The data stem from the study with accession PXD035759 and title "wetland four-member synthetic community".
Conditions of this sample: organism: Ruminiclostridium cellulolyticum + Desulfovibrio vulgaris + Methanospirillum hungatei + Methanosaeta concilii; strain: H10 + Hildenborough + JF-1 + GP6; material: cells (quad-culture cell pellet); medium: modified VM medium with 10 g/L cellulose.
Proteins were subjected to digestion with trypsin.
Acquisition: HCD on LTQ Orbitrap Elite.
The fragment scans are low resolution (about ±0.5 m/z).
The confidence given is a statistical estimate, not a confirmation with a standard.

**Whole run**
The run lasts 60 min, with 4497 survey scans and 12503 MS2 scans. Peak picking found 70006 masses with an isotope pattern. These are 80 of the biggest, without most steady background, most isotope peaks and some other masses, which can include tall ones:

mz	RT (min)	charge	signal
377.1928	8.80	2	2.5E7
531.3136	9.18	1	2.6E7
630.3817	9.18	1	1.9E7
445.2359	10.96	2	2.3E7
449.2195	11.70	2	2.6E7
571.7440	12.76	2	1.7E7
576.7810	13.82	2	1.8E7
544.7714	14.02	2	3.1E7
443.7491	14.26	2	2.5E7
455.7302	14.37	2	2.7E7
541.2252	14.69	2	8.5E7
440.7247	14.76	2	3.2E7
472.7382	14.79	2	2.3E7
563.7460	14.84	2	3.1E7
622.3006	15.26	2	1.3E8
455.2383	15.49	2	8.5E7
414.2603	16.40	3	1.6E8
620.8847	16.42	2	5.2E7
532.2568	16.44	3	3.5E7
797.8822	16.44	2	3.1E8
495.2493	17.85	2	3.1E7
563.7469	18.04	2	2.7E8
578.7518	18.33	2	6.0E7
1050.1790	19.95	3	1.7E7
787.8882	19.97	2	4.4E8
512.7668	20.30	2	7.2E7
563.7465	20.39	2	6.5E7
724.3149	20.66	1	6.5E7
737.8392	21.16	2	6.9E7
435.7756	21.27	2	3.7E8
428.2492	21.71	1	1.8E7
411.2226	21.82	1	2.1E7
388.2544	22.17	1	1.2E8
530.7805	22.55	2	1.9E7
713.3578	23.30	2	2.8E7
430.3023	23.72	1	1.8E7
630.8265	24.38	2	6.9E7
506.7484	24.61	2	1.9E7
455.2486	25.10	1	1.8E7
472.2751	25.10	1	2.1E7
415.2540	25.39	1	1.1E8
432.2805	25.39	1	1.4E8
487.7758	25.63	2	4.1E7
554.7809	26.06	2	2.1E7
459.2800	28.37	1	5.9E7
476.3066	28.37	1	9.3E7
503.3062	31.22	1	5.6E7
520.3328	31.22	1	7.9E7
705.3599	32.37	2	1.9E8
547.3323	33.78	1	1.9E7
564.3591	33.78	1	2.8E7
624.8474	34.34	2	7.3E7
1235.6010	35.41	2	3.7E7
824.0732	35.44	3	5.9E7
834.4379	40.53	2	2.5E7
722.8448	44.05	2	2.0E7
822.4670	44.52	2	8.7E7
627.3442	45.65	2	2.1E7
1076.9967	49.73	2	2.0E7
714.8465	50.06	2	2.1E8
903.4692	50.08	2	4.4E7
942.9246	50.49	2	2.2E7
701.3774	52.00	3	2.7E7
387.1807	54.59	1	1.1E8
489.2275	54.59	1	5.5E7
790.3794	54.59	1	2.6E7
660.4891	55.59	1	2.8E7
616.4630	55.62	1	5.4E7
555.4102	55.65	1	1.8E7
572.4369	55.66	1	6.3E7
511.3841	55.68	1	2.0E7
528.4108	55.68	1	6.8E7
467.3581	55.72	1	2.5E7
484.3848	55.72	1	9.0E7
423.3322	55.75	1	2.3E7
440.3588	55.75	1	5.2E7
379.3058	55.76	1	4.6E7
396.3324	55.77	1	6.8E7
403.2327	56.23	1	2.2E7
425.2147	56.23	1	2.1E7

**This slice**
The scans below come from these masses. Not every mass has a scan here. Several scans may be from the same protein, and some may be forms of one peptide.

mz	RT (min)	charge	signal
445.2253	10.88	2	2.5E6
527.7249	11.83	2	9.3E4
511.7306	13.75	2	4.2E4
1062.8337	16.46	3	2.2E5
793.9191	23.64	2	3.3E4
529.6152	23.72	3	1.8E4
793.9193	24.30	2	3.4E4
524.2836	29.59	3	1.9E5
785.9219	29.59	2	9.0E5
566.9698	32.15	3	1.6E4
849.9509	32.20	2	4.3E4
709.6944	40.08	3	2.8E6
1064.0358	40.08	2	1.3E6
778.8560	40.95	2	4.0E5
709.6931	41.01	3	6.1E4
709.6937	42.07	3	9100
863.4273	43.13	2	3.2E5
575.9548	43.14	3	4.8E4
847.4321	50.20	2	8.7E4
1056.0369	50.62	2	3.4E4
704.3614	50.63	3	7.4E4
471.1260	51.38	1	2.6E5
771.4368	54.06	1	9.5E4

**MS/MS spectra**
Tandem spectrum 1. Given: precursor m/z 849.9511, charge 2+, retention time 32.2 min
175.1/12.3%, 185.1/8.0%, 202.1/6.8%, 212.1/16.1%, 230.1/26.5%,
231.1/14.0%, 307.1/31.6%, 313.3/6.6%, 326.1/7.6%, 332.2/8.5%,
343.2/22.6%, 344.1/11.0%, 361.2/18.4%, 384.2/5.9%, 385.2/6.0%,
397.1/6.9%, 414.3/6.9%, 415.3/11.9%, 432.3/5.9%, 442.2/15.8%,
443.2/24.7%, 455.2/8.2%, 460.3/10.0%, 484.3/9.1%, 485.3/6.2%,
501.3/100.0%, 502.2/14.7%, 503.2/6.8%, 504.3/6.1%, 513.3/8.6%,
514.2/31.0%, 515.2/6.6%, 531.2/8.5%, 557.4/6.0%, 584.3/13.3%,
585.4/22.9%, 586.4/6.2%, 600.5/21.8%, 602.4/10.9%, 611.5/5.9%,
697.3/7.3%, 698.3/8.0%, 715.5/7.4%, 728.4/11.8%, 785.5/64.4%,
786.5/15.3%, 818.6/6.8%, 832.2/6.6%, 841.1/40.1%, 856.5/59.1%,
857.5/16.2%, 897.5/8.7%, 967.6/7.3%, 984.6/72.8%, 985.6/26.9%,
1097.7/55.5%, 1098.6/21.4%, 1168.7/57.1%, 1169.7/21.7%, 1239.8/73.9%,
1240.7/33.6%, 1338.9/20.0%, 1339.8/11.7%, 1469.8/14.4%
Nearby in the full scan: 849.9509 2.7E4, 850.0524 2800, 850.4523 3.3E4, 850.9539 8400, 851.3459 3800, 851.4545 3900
Proposed peptides:
* QTMVAALQAGQVPTQR | 0.99
Source protein: Endoglucanase F (celCCF, P37698)
Peak assignments:
y1 175.1
a2 202.1
b2-H2O 212.1
b2 230.1
b3-H2O 343.2
b3 361.2
a4 432.3
b4-H2O 442.2
b4-NH3 443.2
b4 460.3
y4-NH3 484.3
y4 501.3
y4 M+1 502.2
b5-H2O 513.3
b5-NH3 514.2
b5-NH3 M+1 515.2
b5 531.2
b6-H2O 584.3
y5 600.5
b6 602.4
y12-H2O++ 611.5
b7-NH3 698.3
b7 715.5
y6 728.4
y7 785.5
y7 M+1 786.5
p-H2O++ 841.1
y8 856.5
y8 M+1 857.5
b9-NH3 897.5
y9-NH3 967.6
y9 984.6
y9 M+1 985.6
y10 1097.7
y10 M+1 1098.6
y11 1168.7
y11 M+1 1169.7
y12 1239.8
y12 M+1 1240.7
y13 1338.9
y13 M+1 1339.8
y14 1469.8

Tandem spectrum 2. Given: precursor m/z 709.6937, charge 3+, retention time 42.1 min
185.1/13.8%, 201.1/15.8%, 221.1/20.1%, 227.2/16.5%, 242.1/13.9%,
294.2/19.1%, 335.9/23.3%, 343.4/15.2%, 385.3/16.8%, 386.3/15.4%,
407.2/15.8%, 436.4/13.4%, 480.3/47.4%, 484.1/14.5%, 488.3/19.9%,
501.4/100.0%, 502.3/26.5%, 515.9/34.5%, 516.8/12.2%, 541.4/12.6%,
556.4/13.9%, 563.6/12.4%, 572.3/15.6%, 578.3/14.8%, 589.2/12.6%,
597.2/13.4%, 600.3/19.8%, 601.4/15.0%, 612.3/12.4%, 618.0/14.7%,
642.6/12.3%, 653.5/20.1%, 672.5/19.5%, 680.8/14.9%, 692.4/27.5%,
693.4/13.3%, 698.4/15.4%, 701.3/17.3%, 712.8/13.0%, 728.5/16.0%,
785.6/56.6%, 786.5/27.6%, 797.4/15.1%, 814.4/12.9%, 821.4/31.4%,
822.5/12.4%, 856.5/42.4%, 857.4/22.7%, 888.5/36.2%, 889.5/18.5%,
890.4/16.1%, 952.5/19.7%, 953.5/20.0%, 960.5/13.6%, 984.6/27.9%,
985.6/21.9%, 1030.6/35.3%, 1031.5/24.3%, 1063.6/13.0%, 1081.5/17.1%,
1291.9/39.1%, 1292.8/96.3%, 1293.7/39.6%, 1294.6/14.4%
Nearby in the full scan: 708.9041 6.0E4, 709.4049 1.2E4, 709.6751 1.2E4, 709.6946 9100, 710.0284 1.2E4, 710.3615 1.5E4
Against scan 1, the neutral mass is about 428.17 Da heavier. The peaks in common include scan 1's y4, y5, y6, y7, y8 and y9. Shifted by that mass: scan 1's b4 to 888.5 (b7 here), b6 to 1030.6 (b9 here).
Proposed peptides:
* PEWQTM[+15.9949]VAALQAGQVPTQR | 0.99
Source protein: Endoglucanase F (celCCF, P37698)
Peak assignments:
b2 227.2
a3 385.3
b8++ 480.3
y4 501.4
y4 M+1 502.3
b9++ 515.9
b4 541.4
b10-H2O++ 563.6
b10++ 572.3
y5 600.3
y6 728.5
y7 785.6
y7 M+1 786.5
y8 856.5
y8 M+1 857.4
b7 888.5
b7 M+1 889.5
y9 984.6
y9 M+1 985.6
b9 1030.6
b9 M+1 1031.5

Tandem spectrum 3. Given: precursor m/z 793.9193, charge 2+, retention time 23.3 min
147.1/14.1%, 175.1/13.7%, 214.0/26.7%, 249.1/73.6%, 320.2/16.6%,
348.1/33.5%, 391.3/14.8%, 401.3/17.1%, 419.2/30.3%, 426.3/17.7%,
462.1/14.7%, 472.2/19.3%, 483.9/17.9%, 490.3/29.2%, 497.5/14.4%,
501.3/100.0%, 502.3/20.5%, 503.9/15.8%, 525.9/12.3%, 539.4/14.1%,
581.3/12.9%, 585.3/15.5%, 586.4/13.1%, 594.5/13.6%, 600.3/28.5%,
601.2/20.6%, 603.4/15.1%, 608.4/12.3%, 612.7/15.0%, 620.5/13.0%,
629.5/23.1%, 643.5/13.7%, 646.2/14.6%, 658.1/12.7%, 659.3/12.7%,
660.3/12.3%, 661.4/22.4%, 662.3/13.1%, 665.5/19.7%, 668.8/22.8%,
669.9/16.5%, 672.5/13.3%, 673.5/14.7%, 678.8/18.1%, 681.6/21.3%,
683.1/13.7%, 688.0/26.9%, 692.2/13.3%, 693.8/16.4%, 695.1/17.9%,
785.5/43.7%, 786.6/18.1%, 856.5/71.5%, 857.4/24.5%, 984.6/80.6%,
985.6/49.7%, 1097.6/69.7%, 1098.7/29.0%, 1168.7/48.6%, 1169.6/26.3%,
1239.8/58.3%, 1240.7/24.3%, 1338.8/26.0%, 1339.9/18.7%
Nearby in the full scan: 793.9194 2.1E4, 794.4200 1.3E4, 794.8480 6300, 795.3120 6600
Against scan 2, this peptide measures about 540.24 Da lighter. The peaks in common include that scan's y4, y5, y7, y8 and y9. Moved by the same mass: that scan's b7 to 348.1 (b3 here), b9 to 490.3 (b5 here).
Proposed peptides:
* TM[+15.9949]VAALQAGQVPTQR | 0.99
Source protein: Endoglucanase F (celCCF, P37698)
Peak assignments:
y1 175.1
b2 249.1
a3 320.2
b3 348.1
a4 391.3
b4 419.2
b5-H2O 472.2
b5 490.3
y4 501.3
y4 M+1 502.3
b6-H2O 585.3
y5 600.3
b6 603.4
y12++ 620.5
y7 785.5
y7 M+1 786.6
y8 856.5
y8 M+1 857.4
y9 984.6
y9 M+1 985.6
y10 1097.6
y10 M+1 1098.7
y11 1168.7
y11 M+1 1169.6
y12 1239.8
y12 M+1 1240.7
y13 1338.8
y13 M+1 1339.9

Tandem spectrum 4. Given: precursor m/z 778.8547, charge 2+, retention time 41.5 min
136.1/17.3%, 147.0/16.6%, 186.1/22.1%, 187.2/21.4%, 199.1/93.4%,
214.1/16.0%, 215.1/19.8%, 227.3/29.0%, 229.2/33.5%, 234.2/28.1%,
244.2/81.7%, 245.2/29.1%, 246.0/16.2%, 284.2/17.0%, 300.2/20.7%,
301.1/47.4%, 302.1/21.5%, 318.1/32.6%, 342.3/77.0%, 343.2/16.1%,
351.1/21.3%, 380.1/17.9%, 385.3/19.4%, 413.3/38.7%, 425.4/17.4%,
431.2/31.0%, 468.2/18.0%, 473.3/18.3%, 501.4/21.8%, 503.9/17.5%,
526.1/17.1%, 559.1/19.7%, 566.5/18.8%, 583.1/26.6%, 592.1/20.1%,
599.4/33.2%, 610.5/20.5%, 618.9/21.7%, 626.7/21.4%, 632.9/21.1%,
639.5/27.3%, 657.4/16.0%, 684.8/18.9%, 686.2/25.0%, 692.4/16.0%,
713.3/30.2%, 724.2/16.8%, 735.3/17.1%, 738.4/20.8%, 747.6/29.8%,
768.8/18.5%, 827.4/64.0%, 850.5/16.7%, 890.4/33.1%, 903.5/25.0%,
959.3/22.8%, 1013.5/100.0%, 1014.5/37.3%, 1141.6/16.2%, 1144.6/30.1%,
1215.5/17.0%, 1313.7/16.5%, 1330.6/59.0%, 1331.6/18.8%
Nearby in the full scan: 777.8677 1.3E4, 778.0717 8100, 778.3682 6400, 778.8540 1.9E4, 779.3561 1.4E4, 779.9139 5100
Proposed peptides:
* LLDAMWNNYSDSK | 0.99
Source protein: Endoglucanase F (celCCF, P37698)
Peak assignments:
immonium Y 136.1
y1 147.0
a2 199.1
b2 227.3
y2 234.2
b3 342.3
a4 385.3
b4 413.3
y5 599.4
y6 713.3
y7 827.4
y8 1013.5
y8 M+1 1014.5
y9 1144.6
y10 1215.5
y11 1330.6
y11 M+1 1331.6

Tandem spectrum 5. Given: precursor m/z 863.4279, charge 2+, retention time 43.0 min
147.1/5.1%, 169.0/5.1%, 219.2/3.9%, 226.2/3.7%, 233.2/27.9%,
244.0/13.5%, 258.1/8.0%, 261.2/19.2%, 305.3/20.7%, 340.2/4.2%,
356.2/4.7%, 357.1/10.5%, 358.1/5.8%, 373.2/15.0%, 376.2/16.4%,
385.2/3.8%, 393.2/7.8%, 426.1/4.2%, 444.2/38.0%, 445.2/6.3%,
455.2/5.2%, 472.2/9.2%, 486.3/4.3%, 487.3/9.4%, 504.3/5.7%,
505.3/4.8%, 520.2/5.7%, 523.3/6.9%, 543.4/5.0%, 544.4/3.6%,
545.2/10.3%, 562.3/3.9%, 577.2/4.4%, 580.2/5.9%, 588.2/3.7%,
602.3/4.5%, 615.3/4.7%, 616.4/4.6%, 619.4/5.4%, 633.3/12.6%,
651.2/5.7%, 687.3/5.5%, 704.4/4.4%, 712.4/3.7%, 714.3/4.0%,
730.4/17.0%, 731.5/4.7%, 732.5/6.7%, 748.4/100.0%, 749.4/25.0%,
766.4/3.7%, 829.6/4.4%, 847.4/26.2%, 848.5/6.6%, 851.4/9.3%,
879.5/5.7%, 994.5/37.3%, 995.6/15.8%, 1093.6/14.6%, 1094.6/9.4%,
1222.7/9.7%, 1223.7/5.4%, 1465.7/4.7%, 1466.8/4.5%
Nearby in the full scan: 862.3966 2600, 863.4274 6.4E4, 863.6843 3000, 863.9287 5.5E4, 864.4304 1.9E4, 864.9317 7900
Proposed peptides:
* FLDQEVFVPAGW[+31.9898]TGK | 0.90
Source protein: Endoglucanase F (celCCF, P37698)
Peak assignments:
y1 147.1
a2 233.2
b2 261.2
y3 305.3
b3 376.2
b4-H2O 486.3
b4-NH3 487.3
b4 504.3
y4 523.3
y5-H2O 562.3
y5 580.2
b5-H2O 615.3
b5 633.3
y6 651.2
a6 704.4
b6-H2O 714.3
y7-H2O 730.4
y7-H2O M+1 731.5
b6 732.5
y7 748.4
y7 M+1 749.4
y8 847.4
y8 M+1 848.5
a7 851.4
b7 879.5
y9 994.5
y9 M+1 995.6
y10 1093.6
y10 M+1 1094.6
y11 1222.7
y11 M+1 1223.7
y13 1465.7
y13 M+1 1466.8

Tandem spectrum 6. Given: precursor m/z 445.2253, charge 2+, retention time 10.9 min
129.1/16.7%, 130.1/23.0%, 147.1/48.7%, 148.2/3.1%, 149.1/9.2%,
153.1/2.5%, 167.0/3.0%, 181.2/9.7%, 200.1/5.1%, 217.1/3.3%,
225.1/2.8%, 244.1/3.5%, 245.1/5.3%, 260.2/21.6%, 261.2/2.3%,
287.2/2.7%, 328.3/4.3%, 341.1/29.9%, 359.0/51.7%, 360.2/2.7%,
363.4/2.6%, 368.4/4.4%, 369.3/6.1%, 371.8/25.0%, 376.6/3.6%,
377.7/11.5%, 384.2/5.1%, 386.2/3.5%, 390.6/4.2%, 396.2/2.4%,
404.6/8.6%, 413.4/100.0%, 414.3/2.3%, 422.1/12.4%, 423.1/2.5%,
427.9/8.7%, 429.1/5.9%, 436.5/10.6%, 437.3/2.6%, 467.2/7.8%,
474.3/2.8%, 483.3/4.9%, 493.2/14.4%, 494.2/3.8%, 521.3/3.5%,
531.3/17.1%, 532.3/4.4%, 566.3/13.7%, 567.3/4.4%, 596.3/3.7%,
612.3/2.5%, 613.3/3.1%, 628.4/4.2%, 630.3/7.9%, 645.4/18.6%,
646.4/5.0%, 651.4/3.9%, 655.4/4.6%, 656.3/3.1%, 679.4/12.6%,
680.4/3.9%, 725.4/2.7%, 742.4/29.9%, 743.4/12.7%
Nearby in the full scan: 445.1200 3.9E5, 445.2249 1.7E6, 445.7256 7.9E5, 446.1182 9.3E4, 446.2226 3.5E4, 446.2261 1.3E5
Proposed peptides:
* M[+15.9949]PNGDVIK | 0.99
Source protein: Endoglucanase F (celCCF, P37698)
Peak assignments:
y1-H2O 129.1
y1-NH3 130.1
y1 147.1
a2 217.1
b2 245.1
y2 260.2
b3-H2O 341.1
b3 359.0
b3 M+1 360.2
y7++ 371.8
p-H2O++ 436.5
y4 474.3
y5 531.3
y5 M+1 532.3
b6-H2O 612.3
b6-NH3 613.3
y6-NH3 628.4
b6 630.3
y6 645.4
y6 M+1 646.4
y7 742.4

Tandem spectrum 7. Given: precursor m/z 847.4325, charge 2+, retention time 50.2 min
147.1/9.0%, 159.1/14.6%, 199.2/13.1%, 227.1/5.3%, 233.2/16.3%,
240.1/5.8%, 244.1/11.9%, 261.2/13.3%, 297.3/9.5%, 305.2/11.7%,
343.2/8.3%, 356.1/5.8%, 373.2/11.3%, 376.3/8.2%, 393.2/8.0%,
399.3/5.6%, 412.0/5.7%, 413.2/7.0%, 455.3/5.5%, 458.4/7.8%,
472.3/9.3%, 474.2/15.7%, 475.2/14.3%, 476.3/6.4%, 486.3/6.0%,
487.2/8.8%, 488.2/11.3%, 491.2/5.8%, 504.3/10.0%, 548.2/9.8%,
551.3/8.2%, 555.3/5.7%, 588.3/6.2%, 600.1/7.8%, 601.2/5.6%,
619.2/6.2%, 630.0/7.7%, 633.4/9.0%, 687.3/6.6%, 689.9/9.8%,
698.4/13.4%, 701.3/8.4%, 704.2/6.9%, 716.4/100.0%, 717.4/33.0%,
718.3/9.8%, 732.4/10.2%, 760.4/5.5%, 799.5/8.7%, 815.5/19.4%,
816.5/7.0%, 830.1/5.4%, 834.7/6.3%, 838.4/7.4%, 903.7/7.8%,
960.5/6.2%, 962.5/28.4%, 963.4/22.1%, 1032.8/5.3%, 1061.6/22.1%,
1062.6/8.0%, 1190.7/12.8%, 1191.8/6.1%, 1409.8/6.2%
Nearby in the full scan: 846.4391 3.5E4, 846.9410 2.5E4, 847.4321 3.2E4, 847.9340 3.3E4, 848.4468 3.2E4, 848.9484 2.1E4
Against scan 5, the neutral mass is about 31.99 Da lighter. Recurring here: scan 5's b2, b3, b4, b5, b6, y1 and y3. Moved by the same mass: that scan's y4 to 491.2, y5 to 548.2, y6 to 619.2, y7 to 716.4, y8 to 815.5.
Proposed peptides:
* FLDQEVFVPAGWTGK | 0.99
Source protein: Endoglucanase F (celCCF, P37698)
Peak assignments:
y1 147.1
immonium W 159.1
a2 233.2
b2 261.2
y3 305.2
b3 376.3
y8-H2O++ 399.3
y4-NH3 474.2
b4-H2O 486.3
b4-NH3 487.2
y4 491.2
b4 504.3
y5 548.2
y6 619.2
b5 633.4
y7-H2O 698.4
y7 716.4
y7 M+1 717.4
b6 732.4
y8 815.5
y8 M+1 816.5
p-H2O++ 838.4
b8-H2O 960.5
y9 962.5
y9 M+1 963.4
y10 1061.6
y10 M+1 1062.6
y11 1190.7
y11 M+1 1191.8

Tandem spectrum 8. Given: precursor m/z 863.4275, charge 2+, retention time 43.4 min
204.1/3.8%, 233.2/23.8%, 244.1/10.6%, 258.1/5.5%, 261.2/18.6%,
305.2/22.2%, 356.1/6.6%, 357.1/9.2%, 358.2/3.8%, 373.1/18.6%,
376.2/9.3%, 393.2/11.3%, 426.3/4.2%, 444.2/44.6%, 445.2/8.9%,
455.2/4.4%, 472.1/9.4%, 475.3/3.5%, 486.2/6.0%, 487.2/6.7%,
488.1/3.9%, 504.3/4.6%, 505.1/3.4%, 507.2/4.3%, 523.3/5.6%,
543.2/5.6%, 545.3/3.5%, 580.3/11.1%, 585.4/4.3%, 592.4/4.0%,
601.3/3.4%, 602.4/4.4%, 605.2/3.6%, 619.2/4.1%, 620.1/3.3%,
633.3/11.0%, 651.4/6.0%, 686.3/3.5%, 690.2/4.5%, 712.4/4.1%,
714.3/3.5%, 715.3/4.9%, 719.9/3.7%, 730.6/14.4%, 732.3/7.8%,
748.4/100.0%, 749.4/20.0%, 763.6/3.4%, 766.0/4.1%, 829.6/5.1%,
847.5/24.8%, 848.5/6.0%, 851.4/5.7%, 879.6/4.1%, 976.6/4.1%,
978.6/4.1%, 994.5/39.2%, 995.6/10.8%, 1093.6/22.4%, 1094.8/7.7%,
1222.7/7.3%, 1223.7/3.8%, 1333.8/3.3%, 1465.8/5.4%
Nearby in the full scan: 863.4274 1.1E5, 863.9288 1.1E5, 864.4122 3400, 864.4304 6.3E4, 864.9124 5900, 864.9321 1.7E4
The same precursor as scan 5 and at about the same time. Recurring here: scan 5's y5, y6, y7, y8, y9, y10, y11 and y13.
Proposed peptides:
* FLDQEVFVPAGW[+31.9898]TGK | 0.90
Source protein: Endoglucanase F (celCCF, P37698)
Peak assignments:
y2 204.1
a2 233.2
b2 261.2
y3 305.2
b3 376.2
b4-H2O 486.2
b4-NH3 487.2
b4 504.3
y4 523.3
y5 580.3
b5 633.3
y6 651.4
b6-NH3 715.3
b6 732.3
y7 748.4
y7 M+1 749.4
y8 847.5
y8 M+1 848.5
b7 879.6
y9-H2O 976.6
b8 978.6
y9 994.5
y9 M+1 995.6
y10 1093.6
y10 M+1 1094.8
y11 1222.7
y11 M+1 1223.7
y12-NH3 1333.8
y13 1465.8

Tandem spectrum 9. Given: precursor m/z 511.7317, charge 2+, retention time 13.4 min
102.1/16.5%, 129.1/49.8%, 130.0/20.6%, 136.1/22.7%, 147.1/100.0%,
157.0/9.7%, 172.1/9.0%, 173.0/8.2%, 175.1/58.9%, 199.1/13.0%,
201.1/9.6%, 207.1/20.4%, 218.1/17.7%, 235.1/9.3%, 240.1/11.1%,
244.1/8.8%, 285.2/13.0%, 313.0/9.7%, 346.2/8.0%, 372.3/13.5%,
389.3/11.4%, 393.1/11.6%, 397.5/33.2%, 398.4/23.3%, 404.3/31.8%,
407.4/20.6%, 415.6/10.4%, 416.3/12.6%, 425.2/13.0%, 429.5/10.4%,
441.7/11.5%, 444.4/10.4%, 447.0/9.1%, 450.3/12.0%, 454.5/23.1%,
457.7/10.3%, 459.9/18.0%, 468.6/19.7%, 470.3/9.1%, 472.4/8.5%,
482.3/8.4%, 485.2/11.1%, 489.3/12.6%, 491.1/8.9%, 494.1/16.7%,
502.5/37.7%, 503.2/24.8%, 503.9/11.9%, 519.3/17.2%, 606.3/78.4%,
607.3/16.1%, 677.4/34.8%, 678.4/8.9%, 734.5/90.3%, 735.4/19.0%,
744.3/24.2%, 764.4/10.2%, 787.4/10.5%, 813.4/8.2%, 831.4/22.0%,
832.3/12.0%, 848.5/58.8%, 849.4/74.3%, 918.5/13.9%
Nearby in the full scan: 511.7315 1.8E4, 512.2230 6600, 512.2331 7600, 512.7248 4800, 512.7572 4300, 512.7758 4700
Proposed peptides:
* SSNGASDWAK | 0.99
Source protein: Endoglucanase F (celCCF, P37698)
Peak assignments:
y1-H2O 129.1
a2 or y1 147.1
b2-H2O 157.0
b2 175.1
y2 218.1
b4 346.2
a5 389.3
y3 404.3
p-H2O++ 502.5
y4 519.3
y5 606.3
y5 M+1 607.3
y6 677.4
y6 M+1 678.4
y7 734.5
y7 M+1 735.4
b8-H2O 787.4
y8-NH3 831.4
y8-NH3 M+1 832.3
y8 848.5
y9-NH3 918.5

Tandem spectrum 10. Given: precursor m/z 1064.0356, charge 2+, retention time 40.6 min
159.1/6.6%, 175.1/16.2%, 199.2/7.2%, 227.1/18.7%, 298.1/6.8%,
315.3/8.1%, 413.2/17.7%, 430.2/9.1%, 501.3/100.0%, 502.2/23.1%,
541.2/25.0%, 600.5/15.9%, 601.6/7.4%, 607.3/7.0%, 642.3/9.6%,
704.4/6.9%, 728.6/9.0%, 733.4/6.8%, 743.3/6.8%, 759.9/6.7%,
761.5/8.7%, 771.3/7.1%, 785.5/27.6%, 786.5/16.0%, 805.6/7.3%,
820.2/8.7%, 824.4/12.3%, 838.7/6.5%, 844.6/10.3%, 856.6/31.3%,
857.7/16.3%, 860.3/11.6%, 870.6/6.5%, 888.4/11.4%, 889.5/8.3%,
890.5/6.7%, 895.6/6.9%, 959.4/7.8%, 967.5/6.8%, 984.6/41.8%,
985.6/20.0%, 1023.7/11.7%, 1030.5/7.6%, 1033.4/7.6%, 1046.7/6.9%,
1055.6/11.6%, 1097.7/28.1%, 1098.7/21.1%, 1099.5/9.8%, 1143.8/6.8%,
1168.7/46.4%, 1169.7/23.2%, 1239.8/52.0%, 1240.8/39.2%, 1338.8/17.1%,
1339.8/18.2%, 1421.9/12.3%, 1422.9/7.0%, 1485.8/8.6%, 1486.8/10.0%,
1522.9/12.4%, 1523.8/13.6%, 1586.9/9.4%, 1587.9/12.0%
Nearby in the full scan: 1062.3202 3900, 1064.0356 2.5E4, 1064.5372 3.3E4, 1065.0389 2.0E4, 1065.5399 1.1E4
Same neutral mass as scan 2, in a different charge state. The peaks in common include scan 2's b7, b9, y4, y5, y6, y7, y8 and y9.
Proposed peptides:
* PEWQTM[+15.9949]VAALQAGQVPTQR | 0.99
Source protein: Endoglucanase F (celCCF, P37698)
Peak assignments:
immonium W 159.1
y1 175.1
a2 199.2
b2 227.1
b3 413.2
y4 501.3
y4 M+1 502.2
b4 541.2
y5 600.5
y5 M+1 601.6
b5 642.3
y6 728.6
b6-H2O 771.3
y7 785.5
y7 M+1 786.5
y8 856.6
y8 M+1 857.7
a7 860.3
b7 888.4
b7 M+1 889.5
b8 959.4
y9-NH3 967.5
y9 984.6
y9 M+1 985.6
b9 1030.5
y10 1097.7
y10 M+1 1098.7
b10 1143.8
y11 1168.7
y11 M+1 1169.7
y12 1239.8
y12 M+1 1240.8
y13 1338.8
y14 1485.8
y15 1586.9

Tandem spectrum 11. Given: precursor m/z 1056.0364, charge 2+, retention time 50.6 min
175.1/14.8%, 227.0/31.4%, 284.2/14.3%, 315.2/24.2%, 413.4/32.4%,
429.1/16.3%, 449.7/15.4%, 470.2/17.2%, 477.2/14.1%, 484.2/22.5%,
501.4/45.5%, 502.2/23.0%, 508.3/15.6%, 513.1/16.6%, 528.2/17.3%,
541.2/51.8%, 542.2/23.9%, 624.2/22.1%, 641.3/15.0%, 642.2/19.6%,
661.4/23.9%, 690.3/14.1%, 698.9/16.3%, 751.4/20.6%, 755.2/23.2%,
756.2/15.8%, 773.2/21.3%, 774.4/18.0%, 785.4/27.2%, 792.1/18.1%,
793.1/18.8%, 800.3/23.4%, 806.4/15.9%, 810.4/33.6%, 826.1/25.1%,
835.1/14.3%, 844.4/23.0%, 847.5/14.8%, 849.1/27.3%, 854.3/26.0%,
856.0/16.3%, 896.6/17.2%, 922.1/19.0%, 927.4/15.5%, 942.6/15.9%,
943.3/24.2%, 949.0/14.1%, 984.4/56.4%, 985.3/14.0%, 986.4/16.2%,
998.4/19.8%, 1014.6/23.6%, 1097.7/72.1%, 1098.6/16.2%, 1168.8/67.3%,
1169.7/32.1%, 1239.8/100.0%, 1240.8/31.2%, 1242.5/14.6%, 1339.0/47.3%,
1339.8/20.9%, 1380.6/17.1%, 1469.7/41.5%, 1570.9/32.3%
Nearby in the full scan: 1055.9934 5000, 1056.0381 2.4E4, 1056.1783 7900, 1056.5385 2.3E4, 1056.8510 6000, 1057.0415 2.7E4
Against scan 10, the neutral mass is about 16.00 Da lighter. The peaks in common include scan 10's y1, y4, y7, y9, y10, y11, y12 and y13. Moved by the same mass: that scan's b9 to 1014.6, y14 to 1469.7, y15 to 1570.9.
Proposed peptides:
* PEWQTMVAALQAGQVPTQR | 0.99
Source protein: Endoglucanase F (celCCF, P37698)
Peak assignments:
y1 175.1
b2 227.0
b3 413.4
y4 501.4
a4 513.1
b4 541.2
b4 M+1 542.2
b5-H2O 624.2
b5 642.2
b6-H2O 755.2
b6 773.2
y7 785.4
a7 844.4
b7-H2O 854.3
b8 or y17++ 943.3
y9 984.4
y9 M+1 985.3
b9 1014.6
y10 1097.7
y10 M+1 1098.6
y11 1168.8
y11 M+1 1169.7
y12 1239.8
y12 M+1 1240.8
y13 1339.0
y14 1469.7
y15 1570.9

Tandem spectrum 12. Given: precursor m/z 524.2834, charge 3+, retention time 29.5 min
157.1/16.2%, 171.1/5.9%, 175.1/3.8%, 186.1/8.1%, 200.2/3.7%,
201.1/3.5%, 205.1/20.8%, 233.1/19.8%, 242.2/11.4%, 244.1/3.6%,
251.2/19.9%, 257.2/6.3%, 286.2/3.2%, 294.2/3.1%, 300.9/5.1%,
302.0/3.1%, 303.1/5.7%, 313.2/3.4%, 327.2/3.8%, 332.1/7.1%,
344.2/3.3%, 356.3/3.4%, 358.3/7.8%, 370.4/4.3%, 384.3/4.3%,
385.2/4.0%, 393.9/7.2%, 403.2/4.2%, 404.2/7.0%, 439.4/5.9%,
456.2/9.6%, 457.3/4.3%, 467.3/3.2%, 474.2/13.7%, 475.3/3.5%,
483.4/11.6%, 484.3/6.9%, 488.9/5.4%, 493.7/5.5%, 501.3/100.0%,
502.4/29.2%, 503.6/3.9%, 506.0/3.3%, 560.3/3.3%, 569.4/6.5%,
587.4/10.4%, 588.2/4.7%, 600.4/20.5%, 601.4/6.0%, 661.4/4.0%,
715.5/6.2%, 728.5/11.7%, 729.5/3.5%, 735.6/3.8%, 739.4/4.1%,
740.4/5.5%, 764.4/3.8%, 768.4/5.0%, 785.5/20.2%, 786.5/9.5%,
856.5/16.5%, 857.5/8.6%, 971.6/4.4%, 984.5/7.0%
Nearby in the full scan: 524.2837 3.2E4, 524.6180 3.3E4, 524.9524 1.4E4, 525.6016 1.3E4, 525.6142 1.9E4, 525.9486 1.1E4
Against scan 3, this peptide measures about 16.00 Da lighter. The peaks in common include scan 3's y1, y4, y5, y7, y8 and y9. Moved by the same mass: scan 3's b2 to 233.1, b3 to 332.1, b4 to 403.2, b5 to 474.2, b6 to 587.4.
Proposed peptides:
* TMVAALQAGQVPTQR | 0.99
Source protein: Endoglucanase F (celCCF, P37698)
Peak assignments:
y1-H2O 157.1
y1 175.1
a2 205.1
b2 233.1
y4++ 251.2
y2-NH3 286.2
b3 332.1
b7++ 358.3
b4 403.2
y3 404.2
b5-H2O 456.2
b5 474.2
b5 M+1 475.3
y4 501.3
y4 M+1 502.4
b6-H2O 569.4
b6 587.4
b6 M+1 588.2
y5 600.4
y5 M+1 601.4
b7 715.5
y6 728.5
y6 M+1 729.5
y14++ 735.6
y7 785.5
y8 856.5
y8 M+1 857.5
b10 971.6
y9 984.5

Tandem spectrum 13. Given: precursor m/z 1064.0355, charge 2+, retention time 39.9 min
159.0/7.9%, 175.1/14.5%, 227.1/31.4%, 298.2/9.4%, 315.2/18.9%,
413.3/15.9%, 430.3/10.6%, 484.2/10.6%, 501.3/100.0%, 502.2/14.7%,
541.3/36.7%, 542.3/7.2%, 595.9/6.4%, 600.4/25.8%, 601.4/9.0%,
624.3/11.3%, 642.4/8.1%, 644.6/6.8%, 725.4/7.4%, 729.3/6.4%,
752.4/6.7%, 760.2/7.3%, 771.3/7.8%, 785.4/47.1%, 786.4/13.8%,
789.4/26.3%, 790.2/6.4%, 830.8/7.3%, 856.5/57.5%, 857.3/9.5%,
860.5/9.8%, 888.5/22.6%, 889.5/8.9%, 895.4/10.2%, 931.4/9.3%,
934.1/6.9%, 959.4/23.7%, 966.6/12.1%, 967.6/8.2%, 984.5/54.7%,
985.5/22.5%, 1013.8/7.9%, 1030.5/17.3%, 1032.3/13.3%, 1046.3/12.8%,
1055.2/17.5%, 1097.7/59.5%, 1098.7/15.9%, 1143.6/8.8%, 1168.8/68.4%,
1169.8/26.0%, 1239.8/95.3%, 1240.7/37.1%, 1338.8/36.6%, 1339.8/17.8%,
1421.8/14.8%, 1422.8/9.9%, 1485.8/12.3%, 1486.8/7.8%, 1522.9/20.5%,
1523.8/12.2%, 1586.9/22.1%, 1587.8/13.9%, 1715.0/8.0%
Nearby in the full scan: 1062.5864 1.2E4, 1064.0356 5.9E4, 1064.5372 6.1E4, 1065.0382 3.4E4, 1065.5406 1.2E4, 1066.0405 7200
Same precursor as scan 10. The peaks in common include that scan's y8, y9, y10, y11, y12, y13, y14 and y15.
Proposed peptides:
* PEWQTM[+15.9949]VAALQAGQVPTQR | 0.99
Source protein: Endoglucanase F (celCCF, P37698)
Peak assignments:
immonium W 159.0
y1 175.1
b2 227.1
b3 413.3
y4 501.3
y4 M+1 502.2
b4 541.3
b4 M+1 542.3
y5 600.4
y5 M+1 601.4
b5-H2O 624.3
b5 642.4
b6-H2O 771.3
y7 785.4
y7 M+1 786.4
b6 789.4
b6 M+1 790.2
y8 856.5
y8 M+1 857.3
a7 860.5
b7 888.5
b7 M+1 889.5
a8 931.4
b8 959.4
y9-H2O 966.6
y9 984.5
y9 M+1 985.5
b9 1030.5
p-H2O++ 1055.2
y10 1097.7
y10 M+1 1098.7
b10 1143.6
y11 1168.8
y11 M+1 1169.8
y12 1239.8
y12 M+1 1240.7
y13 1338.8
y13 M+1 1339.8
y14 1485.8
y14 M+1 1486.8
y15 1586.9
y15 M+1 1587.8
y16 1715.0

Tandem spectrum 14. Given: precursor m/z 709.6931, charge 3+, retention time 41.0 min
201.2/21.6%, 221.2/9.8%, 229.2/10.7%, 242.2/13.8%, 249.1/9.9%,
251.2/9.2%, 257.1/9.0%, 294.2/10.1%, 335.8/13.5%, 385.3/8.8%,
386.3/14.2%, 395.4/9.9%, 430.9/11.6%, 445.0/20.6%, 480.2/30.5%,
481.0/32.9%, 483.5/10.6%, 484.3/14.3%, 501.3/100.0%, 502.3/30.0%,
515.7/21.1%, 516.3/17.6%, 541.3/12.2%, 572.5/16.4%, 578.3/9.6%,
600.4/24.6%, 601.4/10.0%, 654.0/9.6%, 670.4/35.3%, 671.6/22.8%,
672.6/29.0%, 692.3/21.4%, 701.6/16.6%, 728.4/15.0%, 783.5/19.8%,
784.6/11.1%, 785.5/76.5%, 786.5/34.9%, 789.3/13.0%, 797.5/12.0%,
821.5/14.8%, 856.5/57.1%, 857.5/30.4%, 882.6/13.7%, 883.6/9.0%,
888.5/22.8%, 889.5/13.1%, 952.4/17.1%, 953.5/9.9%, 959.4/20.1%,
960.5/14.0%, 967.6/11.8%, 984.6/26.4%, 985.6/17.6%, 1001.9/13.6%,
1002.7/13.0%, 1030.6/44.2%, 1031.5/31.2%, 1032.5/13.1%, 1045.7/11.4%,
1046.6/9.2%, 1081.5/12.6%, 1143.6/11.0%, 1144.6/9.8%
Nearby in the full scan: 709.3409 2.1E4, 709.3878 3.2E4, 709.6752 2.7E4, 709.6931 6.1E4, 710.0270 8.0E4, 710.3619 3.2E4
The same neutral mass as scan 10, in a different charge state and at about the same time. Shared peaks include scan 10's b9, b10, y4, y5, y6, y7, y8 and y9.
Proposed peptides:
* PEWQTM[+15.9949]VAALQAGQVPTQR | 0.98
Source protein: Endoglucanase F (celCCF, P37698)
Peak assignments:
y4++ 251.2
a3 385.3
b8++ 480.2
y4 501.3
y4 M+1 502.3
b9++ 515.7
b4 541.3
b10++ 572.5
y5 600.4
y5 M+1 601.4
y6 728.4
y7 785.5
y7 M+1 786.5
b6 789.3
y8 856.5
y8 M+1 857.5
b7 888.5
b7 M+1 889.5
b8 959.4
b8 M+1 960.5
y9-NH3 967.6
y9 984.6
y9 M+1 985.6
b9 1030.6
b9 M+1 1031.5
b10 1143.6
b10 M+1 1144.6

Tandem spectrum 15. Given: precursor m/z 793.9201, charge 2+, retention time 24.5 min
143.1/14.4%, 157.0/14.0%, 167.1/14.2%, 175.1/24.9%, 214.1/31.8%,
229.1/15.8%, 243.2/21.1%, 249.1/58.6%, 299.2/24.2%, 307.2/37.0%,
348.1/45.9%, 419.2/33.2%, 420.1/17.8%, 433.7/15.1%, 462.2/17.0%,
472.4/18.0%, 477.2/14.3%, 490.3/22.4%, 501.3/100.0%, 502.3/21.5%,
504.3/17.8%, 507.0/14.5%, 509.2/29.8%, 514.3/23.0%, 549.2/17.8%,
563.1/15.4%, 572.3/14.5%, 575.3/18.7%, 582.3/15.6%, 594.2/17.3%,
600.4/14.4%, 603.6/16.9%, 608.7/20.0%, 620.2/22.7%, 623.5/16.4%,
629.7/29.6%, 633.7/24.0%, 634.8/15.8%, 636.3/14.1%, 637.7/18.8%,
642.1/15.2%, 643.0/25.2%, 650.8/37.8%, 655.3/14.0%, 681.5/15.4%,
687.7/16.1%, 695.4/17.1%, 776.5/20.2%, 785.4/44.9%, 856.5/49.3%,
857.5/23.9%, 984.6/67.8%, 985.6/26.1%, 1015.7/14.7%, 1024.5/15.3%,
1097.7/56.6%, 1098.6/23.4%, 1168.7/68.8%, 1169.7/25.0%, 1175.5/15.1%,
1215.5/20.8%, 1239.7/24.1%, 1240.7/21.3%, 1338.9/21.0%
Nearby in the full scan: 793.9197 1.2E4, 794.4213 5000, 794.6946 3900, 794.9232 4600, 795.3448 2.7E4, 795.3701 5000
The same precursor as scan 3. Shared peaks include scan 3's y4, y5, y7, y8, y9, y10, y11 and y12.
Proposed peptides:
* TM[+15.9949]VAALQAGQVPTQR | 0.99
Source protein: Endoglucanase F (celCCF, P37698)
Peak assignments:
y1-H2O 157.0
y1 175.1
b2 249.1
b3 348.1
b4 419.2
a5 462.2
b5 490.3
y4 501.3
y4 M+1 502.3
a6 575.3
y5 600.4
y7 785.4
y8 856.5
y8 M+1 857.5
y9 984.6
y9 M+1 985.6
y10 1097.7
y10 M+1 1098.6
y11 1168.7
y11 M+1 1169.7
y12 1239.7
y12 M+1 1240.7

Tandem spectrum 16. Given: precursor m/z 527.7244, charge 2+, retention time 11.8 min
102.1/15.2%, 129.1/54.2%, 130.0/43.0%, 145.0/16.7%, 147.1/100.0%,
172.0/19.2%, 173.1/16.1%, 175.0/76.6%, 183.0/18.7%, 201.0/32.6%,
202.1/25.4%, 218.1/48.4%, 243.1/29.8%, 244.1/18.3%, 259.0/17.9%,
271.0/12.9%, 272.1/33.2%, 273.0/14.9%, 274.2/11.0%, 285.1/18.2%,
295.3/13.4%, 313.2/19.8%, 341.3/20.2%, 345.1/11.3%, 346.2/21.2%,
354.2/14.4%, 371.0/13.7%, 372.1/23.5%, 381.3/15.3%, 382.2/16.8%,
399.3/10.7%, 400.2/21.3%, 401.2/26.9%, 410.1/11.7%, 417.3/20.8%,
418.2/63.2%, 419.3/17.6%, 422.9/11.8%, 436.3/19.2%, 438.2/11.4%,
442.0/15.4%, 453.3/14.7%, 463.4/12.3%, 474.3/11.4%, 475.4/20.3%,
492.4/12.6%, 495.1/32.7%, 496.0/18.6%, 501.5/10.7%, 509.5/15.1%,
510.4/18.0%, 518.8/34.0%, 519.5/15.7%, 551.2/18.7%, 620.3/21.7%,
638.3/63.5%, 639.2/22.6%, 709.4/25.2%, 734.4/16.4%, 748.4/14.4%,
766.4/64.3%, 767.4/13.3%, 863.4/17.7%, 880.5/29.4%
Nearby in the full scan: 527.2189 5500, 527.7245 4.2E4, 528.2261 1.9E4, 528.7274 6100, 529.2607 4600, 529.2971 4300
Compared with scan 9, this peptide measures about 31.99 Da heavier. Shared peaks include scan 9's b2, b4 and y2. Moved by the same mass: that scan's y3 to 436.3, y4 to 551.2, y5 to 638.3, y6 to 709.4, y7 to 766.4.
Proposed peptides:
* SSNGASDW[+31.9898]AK | 0.90
Source protein: Endoglucanase F (celCCF, P37698)
Peak assignments:
y1-H2O 129.1
y1 or a2 147.1
b2 175.0
y2 218.1
b3-H2O 271.0
b3-NH3 272.1
b4 346.2
b5-H2O 399.3
b5-NH3 400.2
b5 417.3
y3-H2O 418.2
y3 436.3
p-H2O++ 518.8
y4 551.2
y5 638.3
y5 M+1 639.2
y6 709.4
y7-H2O 748.4
y7 766.4
y7 M+1 767.4
y8 880.5

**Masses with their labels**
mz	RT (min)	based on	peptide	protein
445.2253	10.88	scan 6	M[+15.9949]PNGDVIK	celCCF
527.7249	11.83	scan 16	SSNGASDW[+31.9898]AK	celCCF
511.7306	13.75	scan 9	SSNGASDWAK	celCCF
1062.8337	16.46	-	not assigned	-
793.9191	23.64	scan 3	TM[+15.9949]VAALQAGQVPTQR	celCCF
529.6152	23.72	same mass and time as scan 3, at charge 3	TM[+15.9949]VAALQAGQVPTQR	celCCF
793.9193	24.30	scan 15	TM[+15.9949]VAALQAGQVPTQR	celCCF
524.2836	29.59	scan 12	TMVAALQAGQVPTQR	celCCF
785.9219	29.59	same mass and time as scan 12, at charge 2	TMVAALQAGQVPTQR	celCCF
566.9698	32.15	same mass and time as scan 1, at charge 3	QTMVAALQAGQVPTQR	celCCF
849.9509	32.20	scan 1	QTMVAALQAGQVPTQR	celCCF
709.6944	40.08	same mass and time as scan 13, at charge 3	PEWQTM[+15.9949]VAALQAGQVPTQR	celCCF
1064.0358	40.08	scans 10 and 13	PEWQTM[+15.9949]VAALQAGQVPTQR	celCCF
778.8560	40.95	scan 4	LLDAMWNNYSDSK	celCCF
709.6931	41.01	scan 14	PEWQTM[+15.9949]VAALQAGQVPTQR	celCCF
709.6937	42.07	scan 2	PEWQTM[+15.9949]VAALQAGQVPTQR	celCCF
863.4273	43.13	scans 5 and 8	FLDQEVFVPAGW[+31.9898]TGK	celCCF
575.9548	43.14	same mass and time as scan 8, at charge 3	FLDQEVFVPAGW[+31.9898]TGK	celCCF
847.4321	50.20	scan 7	FLDQEVFVPAGWTGK	celCCF
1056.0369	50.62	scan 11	PEWQTMVAALQAGQVPTQR	celCCF
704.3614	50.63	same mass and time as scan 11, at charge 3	PEWQTMVAALQAGQVPTQR	celCCF
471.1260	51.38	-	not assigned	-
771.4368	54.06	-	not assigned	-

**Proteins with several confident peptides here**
- Scans 1, 2, 3, 4, 5, 6, 7, 8, 9, 10, 11, 12, 13, 14, 15 and 16: 7 peptides of Endoglucanase F (celCCF, P37698). These scans cover residues 371-380, 553-565, 579-601 and 617-635 of its 722 residues.